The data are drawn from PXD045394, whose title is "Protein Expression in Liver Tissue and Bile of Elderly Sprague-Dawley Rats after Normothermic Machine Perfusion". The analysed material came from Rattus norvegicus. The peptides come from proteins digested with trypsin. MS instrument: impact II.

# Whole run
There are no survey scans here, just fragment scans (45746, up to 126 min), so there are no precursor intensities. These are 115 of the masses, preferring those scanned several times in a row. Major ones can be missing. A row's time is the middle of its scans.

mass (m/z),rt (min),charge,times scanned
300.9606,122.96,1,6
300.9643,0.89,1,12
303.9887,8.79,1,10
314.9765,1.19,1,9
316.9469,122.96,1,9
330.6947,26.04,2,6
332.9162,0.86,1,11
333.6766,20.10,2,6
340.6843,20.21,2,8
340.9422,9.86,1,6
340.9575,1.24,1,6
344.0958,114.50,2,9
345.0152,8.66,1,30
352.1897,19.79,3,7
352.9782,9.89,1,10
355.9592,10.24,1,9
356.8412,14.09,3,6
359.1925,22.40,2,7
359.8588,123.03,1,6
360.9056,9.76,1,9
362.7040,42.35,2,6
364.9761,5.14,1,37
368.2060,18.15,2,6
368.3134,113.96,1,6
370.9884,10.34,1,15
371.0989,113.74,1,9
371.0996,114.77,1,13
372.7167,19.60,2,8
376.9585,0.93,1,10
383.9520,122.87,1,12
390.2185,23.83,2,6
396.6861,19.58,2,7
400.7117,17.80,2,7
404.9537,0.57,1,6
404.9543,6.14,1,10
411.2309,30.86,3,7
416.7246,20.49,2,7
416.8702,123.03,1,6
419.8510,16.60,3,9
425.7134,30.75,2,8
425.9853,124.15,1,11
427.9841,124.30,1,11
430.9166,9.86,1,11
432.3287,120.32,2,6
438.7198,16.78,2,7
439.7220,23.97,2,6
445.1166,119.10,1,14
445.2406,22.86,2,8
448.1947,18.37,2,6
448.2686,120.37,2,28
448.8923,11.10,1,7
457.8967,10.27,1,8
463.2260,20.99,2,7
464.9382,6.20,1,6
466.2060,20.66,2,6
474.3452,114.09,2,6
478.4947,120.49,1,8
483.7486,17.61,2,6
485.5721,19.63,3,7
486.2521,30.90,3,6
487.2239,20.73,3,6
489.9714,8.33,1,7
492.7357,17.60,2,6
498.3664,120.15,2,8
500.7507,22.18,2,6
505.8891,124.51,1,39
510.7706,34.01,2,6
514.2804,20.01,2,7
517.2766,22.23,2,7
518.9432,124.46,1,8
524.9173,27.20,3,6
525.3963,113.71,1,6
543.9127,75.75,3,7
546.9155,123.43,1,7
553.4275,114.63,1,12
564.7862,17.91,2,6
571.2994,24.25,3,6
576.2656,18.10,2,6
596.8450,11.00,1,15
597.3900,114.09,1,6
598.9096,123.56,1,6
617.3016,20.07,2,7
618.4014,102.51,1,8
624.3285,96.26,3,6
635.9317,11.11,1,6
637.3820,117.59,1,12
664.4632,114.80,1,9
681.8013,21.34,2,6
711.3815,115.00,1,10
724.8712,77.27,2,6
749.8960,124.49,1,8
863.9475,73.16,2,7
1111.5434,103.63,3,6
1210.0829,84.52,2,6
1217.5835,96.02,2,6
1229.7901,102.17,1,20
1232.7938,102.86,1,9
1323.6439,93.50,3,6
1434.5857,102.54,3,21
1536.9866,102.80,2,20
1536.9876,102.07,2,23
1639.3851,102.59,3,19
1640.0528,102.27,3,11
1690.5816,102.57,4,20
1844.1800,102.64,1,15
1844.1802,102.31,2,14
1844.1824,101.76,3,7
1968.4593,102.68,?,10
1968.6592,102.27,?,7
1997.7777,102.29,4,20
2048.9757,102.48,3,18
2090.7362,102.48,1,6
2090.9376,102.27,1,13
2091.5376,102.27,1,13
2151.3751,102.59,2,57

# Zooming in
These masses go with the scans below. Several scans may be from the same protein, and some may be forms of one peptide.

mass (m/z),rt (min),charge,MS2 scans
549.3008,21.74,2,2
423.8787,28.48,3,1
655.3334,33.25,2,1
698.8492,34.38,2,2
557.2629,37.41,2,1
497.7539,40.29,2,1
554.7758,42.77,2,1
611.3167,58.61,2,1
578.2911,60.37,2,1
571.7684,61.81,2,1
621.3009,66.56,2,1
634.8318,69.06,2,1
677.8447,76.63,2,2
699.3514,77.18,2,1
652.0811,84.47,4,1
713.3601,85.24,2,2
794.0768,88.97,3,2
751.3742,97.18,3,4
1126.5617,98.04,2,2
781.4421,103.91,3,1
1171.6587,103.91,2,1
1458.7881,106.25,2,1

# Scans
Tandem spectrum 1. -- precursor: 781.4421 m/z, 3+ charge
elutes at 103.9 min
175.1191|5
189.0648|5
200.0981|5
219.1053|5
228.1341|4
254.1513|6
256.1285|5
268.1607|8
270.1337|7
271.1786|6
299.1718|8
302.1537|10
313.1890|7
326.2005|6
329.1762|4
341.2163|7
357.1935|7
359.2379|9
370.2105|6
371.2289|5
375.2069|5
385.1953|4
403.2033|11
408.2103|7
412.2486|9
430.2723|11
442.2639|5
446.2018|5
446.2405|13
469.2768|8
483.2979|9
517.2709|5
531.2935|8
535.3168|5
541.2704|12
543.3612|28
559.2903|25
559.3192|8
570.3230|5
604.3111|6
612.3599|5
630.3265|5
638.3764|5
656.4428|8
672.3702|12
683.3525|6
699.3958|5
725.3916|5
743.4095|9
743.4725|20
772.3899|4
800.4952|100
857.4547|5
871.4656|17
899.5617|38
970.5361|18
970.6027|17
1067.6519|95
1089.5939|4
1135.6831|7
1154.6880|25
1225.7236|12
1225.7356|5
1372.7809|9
Putative IDs:
#1 GMLTGVIAGAVFASPAVGSILAAIR, probability 99%
Source protein: Triokinase/FMN cyclase (Tkfc, Q4KLZ6)
Peak identities:
| m/z | ion |
|---|---|
| 800.50 | y8 |
| 1067.65 | y11 |
| 899.56 | y9 |
| 543.36 | y5 |
| 559.29 | b6 |
| 1154.69 | y12 |
| 743.47 | y7 |
| 970.54 | b11 |
| 970.60 | y10 |
| 871.47 | b10 |
| 1225.72 | y13 |
| 672.37 | b7 |
| 541.27 | b6-H2O |
| 403.20 | b4 |
| 430.27 | y4 |
| 302.15 | b3 |
| 1372.78 | y14 |
| 359.24 | y3 |
| 743.41 | b8 |
| 656.44 | y6 |
| 299.17 | int(AGAV) |
| 531.29 | a6 |
| 341.22 | int(GVIA) |
| 271.18 | y2-NH3 |
| 371.23 | int(LTGV) |
| 375.21 | a4 |
| 725.39 | b8-H2O |
| 175.12 | y1 |
| 256.13 | int(ASP) |
| 228.13 | int(GAV) |
| 385.20 | b4-H2O |

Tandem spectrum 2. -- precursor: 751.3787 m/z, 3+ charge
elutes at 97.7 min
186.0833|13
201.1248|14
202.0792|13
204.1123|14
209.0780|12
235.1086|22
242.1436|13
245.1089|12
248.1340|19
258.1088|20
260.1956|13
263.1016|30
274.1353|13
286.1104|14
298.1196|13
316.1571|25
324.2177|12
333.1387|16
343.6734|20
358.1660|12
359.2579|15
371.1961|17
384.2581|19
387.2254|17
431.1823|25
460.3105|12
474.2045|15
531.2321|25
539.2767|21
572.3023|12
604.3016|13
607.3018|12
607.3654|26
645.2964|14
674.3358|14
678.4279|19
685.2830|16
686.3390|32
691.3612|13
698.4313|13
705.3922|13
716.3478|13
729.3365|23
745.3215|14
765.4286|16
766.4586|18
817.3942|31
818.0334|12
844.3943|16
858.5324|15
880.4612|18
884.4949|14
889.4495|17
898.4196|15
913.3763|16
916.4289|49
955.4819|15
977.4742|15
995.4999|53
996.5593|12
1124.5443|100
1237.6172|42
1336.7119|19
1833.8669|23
Putative IDs:
#1 AEGISVEMVVIEDDSAFTVLK, probability 99%
Source protein: Triokinase/FMN cyclase (Tkfc, Q4KLZ6)
Peak identities:
| m/z | ion |
|---|---|
| 1124.54 | y10 |
| 995.50 | y9 |
| 916.43 | b9 |
| 1237.62 | y11 |
| 686.34 | b7 |
| 539.28 | b6-H2O |
| 258.11 | b3 |
| 678.43 | y6 |
| 1336.71 | y12 |
| 880.46 | y8 |
| 371.20 | b4 |
| 889.45 | y16-NH3++ |
| 898.42 | b9-H2O |
| 260.20 | y2 |
| 460.31 | y4 |

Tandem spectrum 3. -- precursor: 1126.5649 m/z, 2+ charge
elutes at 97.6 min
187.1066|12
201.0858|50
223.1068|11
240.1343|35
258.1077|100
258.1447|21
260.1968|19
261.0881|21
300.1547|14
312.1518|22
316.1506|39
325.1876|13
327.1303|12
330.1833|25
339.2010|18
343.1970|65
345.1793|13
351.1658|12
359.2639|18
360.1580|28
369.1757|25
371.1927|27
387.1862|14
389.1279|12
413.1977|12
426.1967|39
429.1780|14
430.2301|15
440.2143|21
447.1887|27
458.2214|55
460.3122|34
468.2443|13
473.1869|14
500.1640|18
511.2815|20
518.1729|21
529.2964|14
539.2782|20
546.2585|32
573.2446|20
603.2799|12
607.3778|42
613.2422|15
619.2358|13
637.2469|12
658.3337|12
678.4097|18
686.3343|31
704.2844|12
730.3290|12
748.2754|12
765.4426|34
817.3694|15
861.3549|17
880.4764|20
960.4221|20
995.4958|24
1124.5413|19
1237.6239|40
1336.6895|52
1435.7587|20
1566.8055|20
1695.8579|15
The same neutral mass as scan 2, at another charge and at about the same time. Recurring here: scan 2's b7, y2, y4, y8, y9, y10, y11 and y12.
Putative IDs:
#1 AEGISVEMVVIEDDSAFTVLK, probability 99%
Source protein: Triokinase/FMN cyclase (Tkfc, Q4KLZ6)
Peak identities:
| m/z | ion |
|---|---|
| 258.11 | b3 |
| 343.20 | a4 |
| 458.22 | b5 |
| 1336.69 | y12 |
| 201.09 | b2 |
| 607.38 | y5 |
| 1237.62 | y11 |
| 316.15 | int(SVE) |
| 240.13 | int(GIS-H2O) |
| 765.44 | y7 |
| 460.31 | y4 |
| 686.33 | b7 |
| 360.16 | int(VEM) |
| 371.19 | b4 |
| 447.19 | int(SVEM) |
| 330.18 | int(MVV) |
| 995.50 | y9 |
| 440.21 | b5-H2O |
| 261.09 | int(EM) |
| 258.14 | int(GIS) |
| 1435.76 | y13 |
| 539.28 | b6-H2O |
| 880.48 | y8 |
| 1566.81 | y14 |
| 260.20 | y2 |
| 1124.54 | y10 |
| 678.41 | y6 |
| 359.26 | y3 |
| 817.37 | b8 |
| 430.23 | a5 |
| 1695.86 | y15 |
| 387.19 | int(EGIS) |
| 473.19 | int(IEDD) |
| 300.15 | int(EGI) |
| 389.13 | int(DDSA) |
| 658.33 | a7 |
| 187.11 | int(SV) |

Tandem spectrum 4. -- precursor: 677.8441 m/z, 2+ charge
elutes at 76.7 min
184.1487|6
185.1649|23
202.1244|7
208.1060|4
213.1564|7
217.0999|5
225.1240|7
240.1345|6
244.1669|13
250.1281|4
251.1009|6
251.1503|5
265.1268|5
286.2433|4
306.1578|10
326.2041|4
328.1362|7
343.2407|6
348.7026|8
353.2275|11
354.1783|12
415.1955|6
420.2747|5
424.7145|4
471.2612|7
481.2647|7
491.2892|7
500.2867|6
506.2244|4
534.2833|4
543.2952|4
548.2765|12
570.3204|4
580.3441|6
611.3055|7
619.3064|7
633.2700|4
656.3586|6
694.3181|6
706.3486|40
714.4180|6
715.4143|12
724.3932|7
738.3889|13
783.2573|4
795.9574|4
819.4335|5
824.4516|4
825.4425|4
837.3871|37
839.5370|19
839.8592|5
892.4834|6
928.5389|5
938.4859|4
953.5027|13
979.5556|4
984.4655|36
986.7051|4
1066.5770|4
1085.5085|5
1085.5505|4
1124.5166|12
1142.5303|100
Putative IDs:
#1 LVGTFMSALEMR, probability 99%
Source protein: Triokinase/FMN cyclase (Tkfc, Q4KLZ6)
Peak identities:
| m/z | ion |
|---|---|
| 1142.53 | y10 |
| 706.35 | y6 |
| 837.39 | y7 |
| 984.47 | y8 |
| 185.16 | a2 |
| 1124.52 | y10-H2O |
| 548.28 | y4 |
| 306.16 | y2 |
| 213.16 | b2 |
| 619.31 | y5 |
| 500.29 | b5-H2O |
| 1085.51 | y9 |

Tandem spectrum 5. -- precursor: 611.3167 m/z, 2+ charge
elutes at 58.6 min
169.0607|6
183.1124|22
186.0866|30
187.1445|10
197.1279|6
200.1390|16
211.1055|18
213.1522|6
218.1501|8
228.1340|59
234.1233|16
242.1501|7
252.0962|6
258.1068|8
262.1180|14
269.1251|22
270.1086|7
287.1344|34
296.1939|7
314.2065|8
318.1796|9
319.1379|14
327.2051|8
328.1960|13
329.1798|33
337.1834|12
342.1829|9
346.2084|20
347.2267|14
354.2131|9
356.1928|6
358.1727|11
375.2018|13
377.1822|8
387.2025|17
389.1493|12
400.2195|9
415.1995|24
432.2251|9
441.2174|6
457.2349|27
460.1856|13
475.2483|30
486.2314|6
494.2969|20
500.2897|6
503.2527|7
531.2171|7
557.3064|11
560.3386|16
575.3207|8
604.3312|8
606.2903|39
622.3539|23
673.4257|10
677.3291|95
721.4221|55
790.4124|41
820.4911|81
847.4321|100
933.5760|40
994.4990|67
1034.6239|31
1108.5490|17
Putative IDs:
#1 LNFGLAMEQAK, probability 99%
Source protein: Triokinase/FMN cyclase (Tkfc, Q4KLZ6)
Peak identities:
| m/z | ion |
|---|---|
| 847.43 | y8 |
| 677.33 | y6 |
| 994.50 | y9 |
| 228.13 | b2 |
| 790.41 | y7 |
| 606.29 | y5 |
| 329.18 | y3-NH3 |
| 475.25 | y4 |
| 457.23 | y4-H2O |
| 415.20 | b4-NH3 |
| 346.21 | y3 |
| 211.11 | b2-NH3 |
| 1108.55 | y10 |
| 234.12 | int(NF-CO) |
| 200.14 | a2 |
| 319.14 | int(NFG) |
| 262.12 | int(NF) |
| 460.19 | int(AMEQ) |
| 328.20 | y3-H2O |
| 375.20 | b3 |
| 389.15 | int(MEQ) |
| 358.17 | b3-NH3 |
| 318.18 | int(FGL) |
| 432.23 | b4 |
| 258.11 | int(EQ) |
| 218.15 | y2 |
| 242.15 | int(GLA) |
Probable co-eluting peptide: GQTLVVQFTVK, 2+, precursor 610.35. Ions: b2 186.09, b3 287.13, y3 347.23, b4 400.22, y4 494.30, y5 622.35, y6 721.42, y7 820.49, y8 933.58, y9 1034.62

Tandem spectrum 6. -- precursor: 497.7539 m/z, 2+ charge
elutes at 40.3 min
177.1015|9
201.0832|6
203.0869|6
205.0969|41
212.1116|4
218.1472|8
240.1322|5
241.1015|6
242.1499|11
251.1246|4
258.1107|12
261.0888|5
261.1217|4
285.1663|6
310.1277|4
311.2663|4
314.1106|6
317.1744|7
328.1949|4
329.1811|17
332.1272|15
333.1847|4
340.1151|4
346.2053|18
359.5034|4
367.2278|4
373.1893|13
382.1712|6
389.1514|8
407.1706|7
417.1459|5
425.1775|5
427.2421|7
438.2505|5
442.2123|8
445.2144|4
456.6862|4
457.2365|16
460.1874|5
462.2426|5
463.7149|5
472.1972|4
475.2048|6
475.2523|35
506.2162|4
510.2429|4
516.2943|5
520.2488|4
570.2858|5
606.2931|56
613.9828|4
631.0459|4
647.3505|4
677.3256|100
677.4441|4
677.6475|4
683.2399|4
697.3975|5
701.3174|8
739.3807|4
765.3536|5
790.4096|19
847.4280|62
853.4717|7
Against scan 5, the neutral mass is about 227.13 Da lighter. Shared peaks include scan 5's y2, y3, y4, y5, y6, y7 and y8. Shifted by that mass: that scan's b4 to 205.10 (b2 here).
Putative IDs:
#1 FGLAMEQAK, probability 99%
Source protein: Triokinase/FMN cyclase (Tkfc, Q4KLZ6)
Peak identities:
| m/z | ion |
|---|---|
| 677.33 | y6 |
| 847.43 | y8 |
| 606.29 | y5 |
| 205.10 | b2 |
| 475.25 | y4 |
| 790.41 | y7 |
| 346.21 | y3 |
| 329.18 | y3-NH3 |
| 457.24 | y4-H2O |
| 332.13 | int(AME) |
| 373.19 | int(GLAM) |
| 242.15 | int(GLA) |
| 177.10 | a2 |
| 218.15 | y2 |
| 460.19 | int(AMEQ) |
| 261.09 | int(ME) |
| 520.25 | b5 |
| 328.19 | y3-H2O |

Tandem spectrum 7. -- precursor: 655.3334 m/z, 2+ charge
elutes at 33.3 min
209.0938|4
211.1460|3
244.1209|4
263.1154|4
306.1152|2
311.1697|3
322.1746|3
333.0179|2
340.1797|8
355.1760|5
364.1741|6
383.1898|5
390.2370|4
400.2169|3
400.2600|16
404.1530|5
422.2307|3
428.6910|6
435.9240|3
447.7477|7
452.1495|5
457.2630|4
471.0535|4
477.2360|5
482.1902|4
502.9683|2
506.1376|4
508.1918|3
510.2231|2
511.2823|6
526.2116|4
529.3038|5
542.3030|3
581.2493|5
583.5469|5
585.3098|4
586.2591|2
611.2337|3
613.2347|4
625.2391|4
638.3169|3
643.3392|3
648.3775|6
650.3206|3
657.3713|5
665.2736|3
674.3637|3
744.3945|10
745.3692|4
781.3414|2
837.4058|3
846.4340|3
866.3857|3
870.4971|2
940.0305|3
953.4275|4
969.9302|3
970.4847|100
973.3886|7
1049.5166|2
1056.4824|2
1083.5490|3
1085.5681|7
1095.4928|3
Putative IDs:
#1 EPIPETNEGPVK, probability 99%
Source protein: Protein disulfide-isomerase A3 (Pdia3, P11598)
Peak identities:
| m/z | ion |
|---|---|
| 970.48 | y9 |
| 400.26 | y4 |
| 744.39 | y7 |
| 511.28 | y5-H2O |
| 529.30 | y5 |
| 477.24 | y9-NH3++ |
| 383.19 | int(EGPV) |
| 209.09 | b2-H2O |
| 643.34 | y6 |
| 322.17 | y6++ |
| 1083.55 | y10 |
| 211.15 | int(PI) |

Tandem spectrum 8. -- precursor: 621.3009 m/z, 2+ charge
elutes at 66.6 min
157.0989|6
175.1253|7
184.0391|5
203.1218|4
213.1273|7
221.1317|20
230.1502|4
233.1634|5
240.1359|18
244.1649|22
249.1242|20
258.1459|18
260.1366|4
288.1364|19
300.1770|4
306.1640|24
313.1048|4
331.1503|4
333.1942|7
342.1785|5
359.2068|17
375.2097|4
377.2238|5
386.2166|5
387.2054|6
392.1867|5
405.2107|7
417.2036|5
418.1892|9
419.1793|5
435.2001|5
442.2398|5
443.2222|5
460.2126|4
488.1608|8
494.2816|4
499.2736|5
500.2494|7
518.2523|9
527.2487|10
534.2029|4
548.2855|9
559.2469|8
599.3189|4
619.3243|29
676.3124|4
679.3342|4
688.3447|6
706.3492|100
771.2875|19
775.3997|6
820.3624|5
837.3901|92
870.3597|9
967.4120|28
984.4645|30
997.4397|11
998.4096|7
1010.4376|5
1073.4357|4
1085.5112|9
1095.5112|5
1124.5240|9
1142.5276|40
Against scan 4, this peptide measures about 113.09 Da lighter. Recurring here: scan 4's y2, y4, y6, y7, y8, y9 and y10.
Putative IDs:
#1 VGTFMSALEMR, probability 99%
Source protein: Triokinase/FMN cyclase (Tkfc, Q4KLZ6)
Peak identities:
| m/z | ion |
|---|---|
| 706.35 | y6 |
| 837.39 | y7 |
| 1142.53 | y10 |
| 984.46 | y8 |
| 619.32 | y5 |
| 306.16 | y2 |
| 249.12 | int(TF) |
| 240.14 | b3-H2O |
| 258.15 | b3 |
| 548.29 | y4 |
| 518.25 | b5-H2O |
| 1085.51 | y9 |
| 1124.52 | y10-H2O |
| 405.21 | b4 |
| 157.10 | b2 |
| 387.21 | b4-H2O |
| 688.34 | y6-H2O |
| 435.20 | y3 |
| 820.36 | y7-NH3 |
| 230.15 | a3 |
| 676.31 | b7-H2O |

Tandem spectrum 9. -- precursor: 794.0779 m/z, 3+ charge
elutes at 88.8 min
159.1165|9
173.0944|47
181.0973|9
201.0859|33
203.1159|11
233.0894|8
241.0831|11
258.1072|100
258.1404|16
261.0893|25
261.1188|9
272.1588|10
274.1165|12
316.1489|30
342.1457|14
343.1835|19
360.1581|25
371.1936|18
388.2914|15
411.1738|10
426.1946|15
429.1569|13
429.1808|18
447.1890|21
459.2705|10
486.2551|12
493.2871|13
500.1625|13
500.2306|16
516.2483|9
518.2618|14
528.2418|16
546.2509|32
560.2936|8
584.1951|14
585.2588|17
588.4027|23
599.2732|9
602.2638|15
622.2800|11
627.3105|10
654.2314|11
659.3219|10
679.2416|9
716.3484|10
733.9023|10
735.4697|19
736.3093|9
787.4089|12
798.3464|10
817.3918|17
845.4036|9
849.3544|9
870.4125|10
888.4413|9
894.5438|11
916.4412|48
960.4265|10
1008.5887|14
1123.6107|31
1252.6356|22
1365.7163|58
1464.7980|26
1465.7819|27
Against scan 3, the neutral mass is about 128.10 Da heavier. Shared peaks include that scan's b2, b3 and b4. Moved by the same mass: that scan's y2 to 388.29 (y3 here), y4 to 588.40 (y5 here), y5 to 735.47 (y6 here), y8 to 1008.59 (y9 here), y9 to 1123.61 (y10 here).
Putative IDs:
#1 AEGISVEMVVIEDDSAFTVLKK, probability 99%
Source protein: Triokinase/FMN cyclase (Tkfc, Q4KLZ6)
Peak identities:
| m/z | ion |
|---|---|
| 258.11 | b3 |
| 1365.72 | y12 |
| 916.44 | b9 |
| 173.09 | a2 |
| 201.09 | b2 |
| 1123.61 | y10 |
| 316.15 | int(SVE) |
| 1464.80 | y13 |
| 360.16 | int(VEM) |
| 261.09 | int(EM) |
| 588.40 | y5 |
| 1252.64 | y11 |
| 447.19 | int(SVEM) |
| 735.47 | y6 |
| 371.19 | b4 |
| 817.39 | b8 |
| 388.29 | y3 |
| 342.15 | int(VEM-H2O) |
| 1008.59 | y9 |
| 888.44 | a9 |

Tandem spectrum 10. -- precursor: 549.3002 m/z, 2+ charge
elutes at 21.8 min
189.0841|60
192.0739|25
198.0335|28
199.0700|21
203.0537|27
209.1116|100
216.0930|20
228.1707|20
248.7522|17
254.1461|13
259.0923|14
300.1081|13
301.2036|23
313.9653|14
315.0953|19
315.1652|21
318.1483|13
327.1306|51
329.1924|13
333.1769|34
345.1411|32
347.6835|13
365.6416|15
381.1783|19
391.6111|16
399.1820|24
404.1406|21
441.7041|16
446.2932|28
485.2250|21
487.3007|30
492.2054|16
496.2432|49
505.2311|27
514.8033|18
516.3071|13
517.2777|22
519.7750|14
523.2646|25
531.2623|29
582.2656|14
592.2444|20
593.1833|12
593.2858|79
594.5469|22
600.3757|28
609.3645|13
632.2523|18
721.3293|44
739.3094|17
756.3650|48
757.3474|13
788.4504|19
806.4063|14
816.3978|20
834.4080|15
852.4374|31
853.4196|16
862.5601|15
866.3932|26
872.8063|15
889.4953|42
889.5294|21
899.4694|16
Putative IDs:
#1 AHTNVESLVK, probability 75%
#2 none of these, probability 25%
Source protein: Protein disulfide-isomerase A3 (Pdia3, P11598), if the peptide is right
Peak identities:
| m/z | ion |
|---|---|
| 721.33 | b7-H2O |
| 889.50 | y8 |
| 852.44 | b8 |
| 446.29 | y4 |
| 523.26 | b5 |
| 228.17 | y2-H2O |
| 788.45 | y7 |
| 834.41 | b8-H2O |
| 318.15 | b6-NH3++ |
| 329.19 | y6-NH3++ |

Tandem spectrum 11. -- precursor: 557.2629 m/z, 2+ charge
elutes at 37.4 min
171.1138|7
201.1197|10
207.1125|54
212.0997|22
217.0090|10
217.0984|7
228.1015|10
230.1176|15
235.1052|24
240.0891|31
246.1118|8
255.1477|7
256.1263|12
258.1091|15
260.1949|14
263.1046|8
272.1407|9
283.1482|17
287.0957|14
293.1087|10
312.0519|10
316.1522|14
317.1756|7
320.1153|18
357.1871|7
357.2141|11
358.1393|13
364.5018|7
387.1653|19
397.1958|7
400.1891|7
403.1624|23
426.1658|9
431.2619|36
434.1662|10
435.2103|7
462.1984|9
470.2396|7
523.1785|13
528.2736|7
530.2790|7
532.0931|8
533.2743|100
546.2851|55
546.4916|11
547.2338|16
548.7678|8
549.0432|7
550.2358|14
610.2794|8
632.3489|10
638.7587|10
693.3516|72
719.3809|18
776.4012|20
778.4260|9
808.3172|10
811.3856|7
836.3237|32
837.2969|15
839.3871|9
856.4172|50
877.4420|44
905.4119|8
Putative IDs:
#1 QEYFDGNLK, probability 99%
Source protein: Protein disulfide-isomerase A3 (Pdia3, P11598)
Peak identities:
| m/z | ion |
|---|---|
| 693.35 | y6 |
| 546.29 | y5 |
| 856.42 | y7 |
| 431.26 | y4 |
| 836.32 | b7-H2O |
| 403.16 | b3-H2O |
| 837.30 | b7-NH3 |
| 258.11 | b2 |
| 230.12 | a2 |
| 287.10 | int(DGN) |
| 550.24 | b4-H2O |
| 260.19 | y2 |
| 357.21 | y3-NH3 |
| 434.17 | int(FDGN) |
| 426.17 | int(YFD) |
| 839.39 | y7-NH3 |
| 528.27 | y5-H2O |

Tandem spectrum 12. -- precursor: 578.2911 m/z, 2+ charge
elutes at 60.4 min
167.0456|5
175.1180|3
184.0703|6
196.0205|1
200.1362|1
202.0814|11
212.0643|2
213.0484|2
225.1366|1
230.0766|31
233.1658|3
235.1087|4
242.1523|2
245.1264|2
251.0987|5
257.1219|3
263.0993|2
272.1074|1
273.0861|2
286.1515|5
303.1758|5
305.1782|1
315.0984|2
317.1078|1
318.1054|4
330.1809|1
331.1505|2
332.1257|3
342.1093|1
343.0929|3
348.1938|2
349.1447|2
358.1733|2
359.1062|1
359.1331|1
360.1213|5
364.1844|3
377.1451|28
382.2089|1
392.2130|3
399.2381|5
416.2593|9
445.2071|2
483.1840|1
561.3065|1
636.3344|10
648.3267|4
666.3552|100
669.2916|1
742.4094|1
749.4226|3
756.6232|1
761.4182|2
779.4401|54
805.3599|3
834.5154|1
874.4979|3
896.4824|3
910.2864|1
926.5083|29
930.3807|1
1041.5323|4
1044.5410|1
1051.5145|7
Putative IDs:
#1 NDFISYLQR, probability 99%
Source protein: Protein disulfide-isomerase A3 (Pdia3, P11598)
Peak identities:
| m/z | ion |
|---|---|
| 666.36 | y5 |
| 779.44 | y6 |
| 230.08 | b2 |
| 926.51 | y7 |
| 377.15 | b3 |
| 202.08 | a2 |
| 416.26 | y3 |
| 286.15 | y2-NH3 |
| 360.12 | b3-NH3 |
| 303.18 | y2 |
| 399.24 | y3-NH3 |
| 1041.53 | y8 |
| 364.18 | int(ISY) |
| 175.12 | y1 |
| 212.06 | b2-H2O |
| 213.05 | b2-NH3 |
| 348.19 | int(FIS) |
| 330.18 | int(FIS-H2O) |
| 359.13 | b3-H2O |

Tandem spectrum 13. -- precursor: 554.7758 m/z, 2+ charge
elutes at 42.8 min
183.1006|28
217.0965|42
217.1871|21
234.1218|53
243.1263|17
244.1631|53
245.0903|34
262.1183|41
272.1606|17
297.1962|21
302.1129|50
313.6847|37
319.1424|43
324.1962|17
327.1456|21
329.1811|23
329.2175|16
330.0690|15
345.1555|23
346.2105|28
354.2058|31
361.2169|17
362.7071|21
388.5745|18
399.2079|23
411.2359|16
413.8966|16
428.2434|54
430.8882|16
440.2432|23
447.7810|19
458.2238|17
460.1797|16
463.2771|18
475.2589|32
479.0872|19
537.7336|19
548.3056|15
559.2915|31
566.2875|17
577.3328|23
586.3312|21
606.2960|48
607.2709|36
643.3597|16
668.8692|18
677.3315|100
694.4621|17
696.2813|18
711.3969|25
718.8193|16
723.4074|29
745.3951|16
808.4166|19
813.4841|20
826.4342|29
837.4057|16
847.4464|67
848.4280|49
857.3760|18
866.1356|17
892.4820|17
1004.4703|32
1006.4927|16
Relative to scan 5, the neutral mass is about 113.08 Da lighter. Recurring here: scan 5's y3, y4, y5, y6 and y8. Moved by the same mass: that scan's b3 to 262.12 (b2 here), b4 to 319.14 (b3 here).
Putative IDs:
#1 NFGLAMEQAK, probability 99%
Source protein: Triokinase/FMN cyclase (Tkfc, Q4KLZ6)
Peak identities:
| m/z | ion |
|---|---|
| 677.33 | y6 |
| 847.45 | y8 |
| 234.12 | a2 |
| 302.11 | b3-NH3 |
| 606.30 | y5 |
| 319.14 | b3 |
| 262.12 | b2 |
| 245.09 | b2-NH3 |
| 475.26 | y4 |
| 346.21 | y3 |
| 329.18 | y3-NH3 |
| 458.22 | y4-NH3 |

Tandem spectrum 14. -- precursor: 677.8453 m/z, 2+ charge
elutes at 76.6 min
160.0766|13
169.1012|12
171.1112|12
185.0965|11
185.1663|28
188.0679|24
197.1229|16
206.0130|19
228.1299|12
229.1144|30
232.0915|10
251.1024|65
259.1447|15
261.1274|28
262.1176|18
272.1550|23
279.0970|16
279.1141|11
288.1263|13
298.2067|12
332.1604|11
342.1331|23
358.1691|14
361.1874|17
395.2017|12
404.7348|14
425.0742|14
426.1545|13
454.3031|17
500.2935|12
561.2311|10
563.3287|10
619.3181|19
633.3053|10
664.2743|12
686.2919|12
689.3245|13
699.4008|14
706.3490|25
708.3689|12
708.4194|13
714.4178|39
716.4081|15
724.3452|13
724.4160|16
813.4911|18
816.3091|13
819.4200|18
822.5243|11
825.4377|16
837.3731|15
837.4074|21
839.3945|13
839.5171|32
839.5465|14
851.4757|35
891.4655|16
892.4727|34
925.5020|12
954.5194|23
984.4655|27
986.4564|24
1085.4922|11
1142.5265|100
The same precursor as scan 4 and at about the same time. Recurring here: scan 4's y5, y6, y8, y9 and y10.
Putative IDs:
#1 LVGTFMSALEMR, probability 99%
Source protein: Triokinase/FMN cyclase (Tkfc, Q4KLZ6)
Peak identities:
| m/z | ion |
|---|---|
| 1142.53 | y10 |
| 185.17 | a2 |
| 984.47 | y8 |
| 706.35 | y6 |
| 837.41 | y7 |
| 619.32 | y5 |
| 689.32 | y6-NH3 |
| 500.29 | b5-H2O |
| 1085.49 | y9 |

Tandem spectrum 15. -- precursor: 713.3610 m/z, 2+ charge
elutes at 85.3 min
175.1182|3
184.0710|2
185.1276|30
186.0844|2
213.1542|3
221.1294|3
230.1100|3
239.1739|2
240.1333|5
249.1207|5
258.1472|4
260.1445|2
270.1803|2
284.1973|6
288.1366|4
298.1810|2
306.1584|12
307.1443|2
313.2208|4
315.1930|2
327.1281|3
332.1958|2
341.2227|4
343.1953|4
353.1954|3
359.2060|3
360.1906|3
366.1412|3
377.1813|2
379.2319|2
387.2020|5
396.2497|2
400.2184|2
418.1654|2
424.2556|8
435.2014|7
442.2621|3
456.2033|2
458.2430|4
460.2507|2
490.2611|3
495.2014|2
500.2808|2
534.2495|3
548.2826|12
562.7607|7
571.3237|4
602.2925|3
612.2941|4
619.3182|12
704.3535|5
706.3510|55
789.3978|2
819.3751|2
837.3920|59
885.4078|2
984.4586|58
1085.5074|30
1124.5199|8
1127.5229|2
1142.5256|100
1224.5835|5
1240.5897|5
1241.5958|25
Compared with scan 14, this peptide measures about 71.03 Da heavier. The peaks in common include that scan's y5, y6, y7, y8, y9 and y10.
Putative IDs:
#1 ALVGTFMSALEMR, probability 99%
Source protein: Triokinase/FMN cyclase (Tkfc, Q4KLZ6)
Peak identities:
| m/z | ion |
|---|---|
| 1142.53 | y10 |
| 837.39 | y7 |
| 984.46 | y8 |
| 706.35 | y6 |
| 185.13 | b2 |
| 1085.51 | y9 |
| 1241.60 | y11 |
| 548.28 | y4 |
| 619.32 | y5 |
| 306.16 | y2 |
| 424.26 | b5-H2O |
| 1124.52 | y10-H2O |
| 562.76 | y10-H2O++ |
| 435.20 | y3 |
| 284.20 | b3 |
| 249.12 | int(TF) |
| 704.35 | parent-H2O++ |
| 612.29 | y11-H2O++ |
| 571.32 | b6-H2O |
| 442.26 | b5 |
| 175.12 | y1 |
| 534.25 | y9-H2O++ |
| 221.13 | int(TF-CO) |
| 602.29 | y5-NH3 |
| 270.18 | int(LVG) |
| 789.40 | b8-H2O |
| 819.38 | y7-H2O |

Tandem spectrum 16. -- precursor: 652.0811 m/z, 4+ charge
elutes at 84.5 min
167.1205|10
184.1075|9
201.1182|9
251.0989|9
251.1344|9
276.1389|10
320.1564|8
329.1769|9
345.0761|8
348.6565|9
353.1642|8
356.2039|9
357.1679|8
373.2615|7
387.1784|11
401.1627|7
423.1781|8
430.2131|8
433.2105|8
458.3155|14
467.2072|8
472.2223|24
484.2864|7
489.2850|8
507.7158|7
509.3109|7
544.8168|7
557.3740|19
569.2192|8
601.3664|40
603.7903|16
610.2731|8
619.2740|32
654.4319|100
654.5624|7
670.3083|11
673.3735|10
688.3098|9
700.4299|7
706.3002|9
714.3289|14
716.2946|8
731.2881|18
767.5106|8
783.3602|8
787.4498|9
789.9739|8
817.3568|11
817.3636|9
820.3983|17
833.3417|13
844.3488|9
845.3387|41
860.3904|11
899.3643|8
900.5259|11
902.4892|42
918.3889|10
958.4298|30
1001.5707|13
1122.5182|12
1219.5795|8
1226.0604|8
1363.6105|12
Putative IDs:
#1 TFSHELSDFGLESTTGEIPVVAIR, probability 90%
Source protein: Protein disulfide-isomerase A3 (Pdia3, P11598)
Peak identities:
| m/z | ion |
|---|---|
| 654.43 | y6 |
| 902.49 | y17++ |
| 557.37 | y5 |
| 458.32 | y4 |
| 1363.61 | b12 |
| 433.21 | int(DFGL) |
| 767.51 | y7 |

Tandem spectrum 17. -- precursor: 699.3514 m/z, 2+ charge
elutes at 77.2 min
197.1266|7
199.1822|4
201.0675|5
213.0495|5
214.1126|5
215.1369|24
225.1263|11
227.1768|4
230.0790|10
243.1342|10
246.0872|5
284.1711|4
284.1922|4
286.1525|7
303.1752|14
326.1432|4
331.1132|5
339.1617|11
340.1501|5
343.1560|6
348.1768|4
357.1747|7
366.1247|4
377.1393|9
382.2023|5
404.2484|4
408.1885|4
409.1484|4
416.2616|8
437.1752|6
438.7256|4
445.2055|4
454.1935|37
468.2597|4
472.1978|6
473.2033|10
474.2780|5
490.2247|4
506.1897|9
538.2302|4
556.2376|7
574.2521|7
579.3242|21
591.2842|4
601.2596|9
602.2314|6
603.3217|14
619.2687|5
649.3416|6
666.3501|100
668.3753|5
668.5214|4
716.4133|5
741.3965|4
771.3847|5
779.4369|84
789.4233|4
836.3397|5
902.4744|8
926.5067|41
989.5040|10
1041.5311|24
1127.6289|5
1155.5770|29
Against scan 12, the neutral mass is about 242.12 Da heavier. The peaks in common include scan 12's y2, y3, y5, y6, y7 and y8. Shifted by that mass: that scan's b2 to 472.20 (b4 here), b3 to 619.27 (b5 here).
Putative IDs:
#1 ELNDFISYLQR, probability 99%
Source protein: Protein disulfide-isomerase A3 (Pdia3, P11598)
Peak identities:
| m/z | ion |
|---|---|
| 666.35 | y5 |
| 779.44 | y6 |
| 926.51 | y7 |
| 454.19 | b4-H2O |
| 1155.58 | y9 |
| 1041.53 | y8 |
| 215.14 | a2 |
| 579.32 | y4 |
| 303.18 | y2 |
| 339.16 | b3-H2O |
| 225.13 | b2-H2O |
| 243.13 | b2 |
| 601.26 | b5-H2O |
| 416.26 | y3 |
| 357.17 | b3 |
| 286.15 | y2-NH3 |
| 602.23 | b5-NH3 |
| 472.20 | b4 |
| 619.27 | b5 |
| 340.15 | b3-NH3 |
| 490.22 | int(LNDF) |

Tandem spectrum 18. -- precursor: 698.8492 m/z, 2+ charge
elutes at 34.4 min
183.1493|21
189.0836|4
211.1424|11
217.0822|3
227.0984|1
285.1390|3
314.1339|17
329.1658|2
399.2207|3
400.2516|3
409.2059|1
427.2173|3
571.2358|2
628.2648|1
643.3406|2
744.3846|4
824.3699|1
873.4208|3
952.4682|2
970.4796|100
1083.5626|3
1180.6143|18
Relative to scan 7, this peptide measures about 87.03 Da heavier. The peaks in common include that scan's y4, y6, y7, y9 and y10.
Putative IDs:
#1 SEPIPETNEGPVK, probability 99%
Source protein: Protein disulfide-isomerase A3 (Pdia3, P11598)
Peak identities:
| m/z | ion |
|---|---|
| 970.48 | y9 |
| 183.15 | int(PI-CO) |
| 1180.61 | y11 |
| 314.13 | b3 |
| 211.14 | int(PI) |
| 189.08 | a2 |
| 744.38 | y7 |
| 217.08 | b2 |
| 427.22 | b4 |
| 400.25 | y4 |
| 1083.56 | y10 |
| 873.42 | y8 |
| 399.22 | a4 |
| 952.47 | y9-H2O |
| 643.34 | y6 |
| 571.24 | int(PETNE) |
| 409.21 | b4-H2O |

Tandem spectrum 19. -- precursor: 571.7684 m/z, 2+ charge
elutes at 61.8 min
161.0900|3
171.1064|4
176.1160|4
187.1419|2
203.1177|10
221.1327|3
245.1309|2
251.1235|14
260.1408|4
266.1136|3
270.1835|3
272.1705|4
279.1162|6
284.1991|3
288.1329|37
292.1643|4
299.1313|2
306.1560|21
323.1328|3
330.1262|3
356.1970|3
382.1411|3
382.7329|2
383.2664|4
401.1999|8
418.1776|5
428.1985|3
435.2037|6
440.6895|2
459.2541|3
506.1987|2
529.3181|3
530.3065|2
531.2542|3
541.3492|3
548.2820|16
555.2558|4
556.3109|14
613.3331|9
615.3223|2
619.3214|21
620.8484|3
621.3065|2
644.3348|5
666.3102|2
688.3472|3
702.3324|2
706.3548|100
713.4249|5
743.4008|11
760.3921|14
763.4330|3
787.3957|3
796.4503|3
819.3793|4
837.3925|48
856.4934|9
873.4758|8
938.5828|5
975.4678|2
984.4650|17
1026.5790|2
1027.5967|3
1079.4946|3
Against scan 8, the neutral mass is about 99.06 Da lighter. Shared peaks include that scan's y2, y3, y4, y5, y6 and y8.
Putative IDs:
#1 GTFMSALEMR, probability 99%
Source protein: Triokinase/FMN cyclase (Tkfc, Q4KLZ6)
Peak identities:
| m/z | ion |
|---|---|
| 706.35 | y6 |
| 837.39 | b8 |
| 288.13 | b3-H2O |
| 306.16 | y2 |
| 619.32 | y5 |
| 984.47 | y8 |
| 548.28 | y4 |
| 251.12 | int(FM-CO) |
| 401.20 | int(SALE) |
| 435.20 | y3 |
| 279.12 | int(FM) |
| 418.18 | y3-NH3 |
| 819.38 | b8-H2O |
| 531.25 | y4-NH3 |
| 688.35 | y6-H2O |
| 506.20 | b5-H2O |

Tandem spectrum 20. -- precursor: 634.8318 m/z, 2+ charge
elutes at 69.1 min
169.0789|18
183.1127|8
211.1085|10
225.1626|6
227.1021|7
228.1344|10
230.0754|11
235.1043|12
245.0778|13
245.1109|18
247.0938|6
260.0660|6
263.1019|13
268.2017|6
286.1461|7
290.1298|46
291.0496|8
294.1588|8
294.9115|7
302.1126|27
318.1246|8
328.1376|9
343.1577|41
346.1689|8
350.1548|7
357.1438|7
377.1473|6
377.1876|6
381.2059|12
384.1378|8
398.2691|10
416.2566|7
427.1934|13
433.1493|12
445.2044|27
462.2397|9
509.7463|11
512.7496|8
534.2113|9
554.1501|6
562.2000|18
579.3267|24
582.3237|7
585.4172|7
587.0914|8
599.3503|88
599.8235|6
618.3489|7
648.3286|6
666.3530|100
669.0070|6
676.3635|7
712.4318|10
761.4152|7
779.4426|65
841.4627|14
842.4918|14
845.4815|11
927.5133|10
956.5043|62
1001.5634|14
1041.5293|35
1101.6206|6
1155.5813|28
Compared with scan 12, the neutral mass is about 113.08 Da heavier. Shared peaks include that scan's y3, y5, y6 and y8. Shifted by that mass: that scan's b2 to 343.16 (b3 here).
Putative IDs:
#1 LNDFISYLQR, probability 99%
Source protein: Protein disulfide-isomerase A3 (Pdia3, P11598)
Peak identities:
| m/z | ion |
|---|---|
| 666.35 | y5 |
| 779.44 | y6 |
| 343.16 | b3 |
| 1041.53 | y8 |
| 1155.58 | y9 |
| 579.33 | y4 |
| 211.11 | b2-NH3 |
| 228.13 | b2 |
| 512.75 | y8-NH3++ |
| 286.15 | y2-NH3 |
| 416.26 | y3 |
| 377.15 | int(NDF) |

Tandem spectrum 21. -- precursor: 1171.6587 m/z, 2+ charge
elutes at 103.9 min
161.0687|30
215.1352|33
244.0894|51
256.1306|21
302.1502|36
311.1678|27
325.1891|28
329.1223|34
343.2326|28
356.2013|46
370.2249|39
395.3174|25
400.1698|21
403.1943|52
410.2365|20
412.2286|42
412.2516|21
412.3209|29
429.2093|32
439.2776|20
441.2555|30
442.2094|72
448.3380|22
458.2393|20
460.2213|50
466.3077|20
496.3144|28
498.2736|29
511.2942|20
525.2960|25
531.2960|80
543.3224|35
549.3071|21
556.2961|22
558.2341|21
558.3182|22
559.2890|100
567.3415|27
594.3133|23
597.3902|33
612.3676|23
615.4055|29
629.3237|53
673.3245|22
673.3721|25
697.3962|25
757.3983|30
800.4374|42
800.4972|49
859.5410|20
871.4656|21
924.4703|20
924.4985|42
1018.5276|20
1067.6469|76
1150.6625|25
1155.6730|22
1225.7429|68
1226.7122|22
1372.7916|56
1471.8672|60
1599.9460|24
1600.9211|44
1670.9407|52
Same neutral mass as scan 1, at another charge and at about the same time. Recurring here: scan 1's b3, b4, b6, b10, y8, y11, y13 and y14.
Putative IDs:
#1 GMLTGVIAGAVFASPAVGSILAAIR, probability 99%
Source protein: Triokinase/FMN cyclase (Tkfc, Q4KLZ6)
Peak identities:
| m/z | ion |
|---|---|
| 559.29 | b6 |
| 531.30 | a6 |
| 1067.65 | y11 |
| 442.21 | b5-H2O |
| 1225.74 | y13 |
| 1471.87 | y15 |
| 1372.79 | y14 |
| 1670.94 | y18 |
| 403.19 | b4 |
| 460.22 | b5 |
| 800.50 | y8 |
| 800.44 | b9 |
| 302.15 | b3 |
| 325.19 | int(PAVG) |
| 1599.95 | y17 |
| 256.13 | int(ASP) |
| 871.47 | b10 |

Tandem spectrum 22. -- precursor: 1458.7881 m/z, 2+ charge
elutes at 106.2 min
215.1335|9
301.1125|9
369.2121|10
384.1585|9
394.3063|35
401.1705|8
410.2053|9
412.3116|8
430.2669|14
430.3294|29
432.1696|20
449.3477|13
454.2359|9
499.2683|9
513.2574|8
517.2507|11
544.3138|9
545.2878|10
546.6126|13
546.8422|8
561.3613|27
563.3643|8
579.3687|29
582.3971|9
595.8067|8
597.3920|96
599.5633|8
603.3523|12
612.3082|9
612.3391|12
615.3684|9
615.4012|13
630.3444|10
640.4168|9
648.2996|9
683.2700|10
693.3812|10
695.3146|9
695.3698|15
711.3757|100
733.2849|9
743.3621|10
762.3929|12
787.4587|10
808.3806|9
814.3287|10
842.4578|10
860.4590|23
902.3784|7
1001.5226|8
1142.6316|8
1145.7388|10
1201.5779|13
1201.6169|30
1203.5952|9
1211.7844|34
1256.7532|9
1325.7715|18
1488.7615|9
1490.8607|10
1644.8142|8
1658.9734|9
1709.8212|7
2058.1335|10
Putative IDs:
#1 SGSSVVLMVNNLGGLSFLELGIIADAAIR, probability 60%
#2 none of these, probability 40%
Source protein: Triokinase/FMN cyclase (Tkfc, Q4KLZ6), if the peptide is right
Peak identities:
| m/z | ion |
|---|---|
| 1201.62 | b12 |
| 860.46 | b9 |
| 612.34 | b7-H2O |
| 842.46 | b9-H2O |
| 743.36 | b8-H2O |
| 630.34 | b7 |
| 301.11 | b4-H2O |
| 1658.97 | y16 |
| 1644.81 | b17-H2O |

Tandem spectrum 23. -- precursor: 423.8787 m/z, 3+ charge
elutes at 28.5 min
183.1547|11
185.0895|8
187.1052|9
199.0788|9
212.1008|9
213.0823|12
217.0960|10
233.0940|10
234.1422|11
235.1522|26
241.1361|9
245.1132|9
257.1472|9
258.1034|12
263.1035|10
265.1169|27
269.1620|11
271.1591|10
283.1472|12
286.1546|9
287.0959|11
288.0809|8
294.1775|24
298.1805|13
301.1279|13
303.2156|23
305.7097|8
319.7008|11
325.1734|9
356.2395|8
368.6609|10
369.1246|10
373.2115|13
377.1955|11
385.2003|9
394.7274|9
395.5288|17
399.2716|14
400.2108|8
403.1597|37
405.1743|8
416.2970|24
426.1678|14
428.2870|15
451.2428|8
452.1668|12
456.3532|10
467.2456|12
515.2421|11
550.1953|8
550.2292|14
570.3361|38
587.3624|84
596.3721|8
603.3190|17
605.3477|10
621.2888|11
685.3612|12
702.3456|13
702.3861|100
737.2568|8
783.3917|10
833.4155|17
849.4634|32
Against scan 11, this peptide measures about 156.10 Da heavier. Shared peaks include scan 11's b2. Shifted by that mass: scan 11's y2 to 416.30 (y3 here), y4 to 587.36 (y5 here), y5 to 702.39 (y6 here), y6 to 849.46 (y7 here).
Putative IDs:
#1 QEYFDGNLKR, probability 99%
Source protein: Protein disulfide-isomerase A3 (Pdia3, P11598)
Peak identities:
| m/z | ion |
|---|---|
| 702.39 | y6 |
| 587.36 | y5 |
| 570.34 | y5-NH3 |
| 403.16 | b3-H2O |
| 849.46 | y7 |
| 416.30 | y3 |
| 303.22 | y2 |
| 426.17 | int(YFD) |
| 550.23 | b4-H2O |
| 399.27 | y3-NH3 |
| 258.10 | b2 |
| 685.36 | y6-NH3 |
| 287.10 | int(DGN) |

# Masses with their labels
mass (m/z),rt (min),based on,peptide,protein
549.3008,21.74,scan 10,AHTNVESLVK (uncertain),"Pdia3, if the peptide is right"
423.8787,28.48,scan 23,QEYFDGNLKR,Pdia3
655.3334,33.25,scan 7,EPIPETNEGPVK,Pdia3
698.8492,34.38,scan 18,SEPIPETNEGPVK,Pdia3
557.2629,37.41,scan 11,QEYFDGNLK,Pdia3
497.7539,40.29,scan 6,FGLAMEQAK,Tkfc
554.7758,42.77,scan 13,NFGLAMEQAK,Tkfc
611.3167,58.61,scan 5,LNFGLAMEQAK,Tkfc
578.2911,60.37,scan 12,NDFISYLQR,Pdia3
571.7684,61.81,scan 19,GTFMSALEMR,Tkfc
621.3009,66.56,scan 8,VGTFMSALEMR,Tkfc
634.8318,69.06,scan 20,LNDFISYLQR,Pdia3
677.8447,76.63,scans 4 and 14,LVGTFMSALEMR,Tkfc
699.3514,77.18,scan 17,ELNDFISYLQR,Pdia3
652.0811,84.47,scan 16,TFSHELSDFGLESTTGEIPVVAIR,Pdia3
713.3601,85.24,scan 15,ALVGTFMSALEMR,Tkfc
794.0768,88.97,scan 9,AEGISVEMVVIEDDSAFTVLKK,Tkfc
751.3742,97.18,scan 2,AEGISVEMVVIEDDSAFTVLK,Tkfc
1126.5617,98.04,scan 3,AEGISVEMVVIEDDSAFTVLK,Tkfc
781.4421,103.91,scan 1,GMLTGVIAGAVFASPAVGSILAAIR,Tkfc
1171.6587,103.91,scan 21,GMLTGVIAGAVFASPAVGSILAAIR,Tkfc
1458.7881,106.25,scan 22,SGSSVVLMVNNLGGLSFLELGIIADAAIR (uncertain),"Tkfc, if the peptide is right"

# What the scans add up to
- Scans 1, 2, 3, 4, 5, 6, 8, 9, 13, 14, 15, 19 and 21: 10 peptides of Triokinase/FMN cyclase (Tkfc, Q4KLZ6). These scans cover residues 70-94, 116-148 and 298-310 of its 578 residues. Scan 22 may belong here too.
- Scans 7, 11, 12, 16, 17, 18, 20 and 23: 8 peptides of Protein disulfide-isomerase A3 (Pdia3, P11598). These scans cover residues 306-329, 354-363, 367-379 and 472-482 of its 505 residues. Scan 10 may belong here too.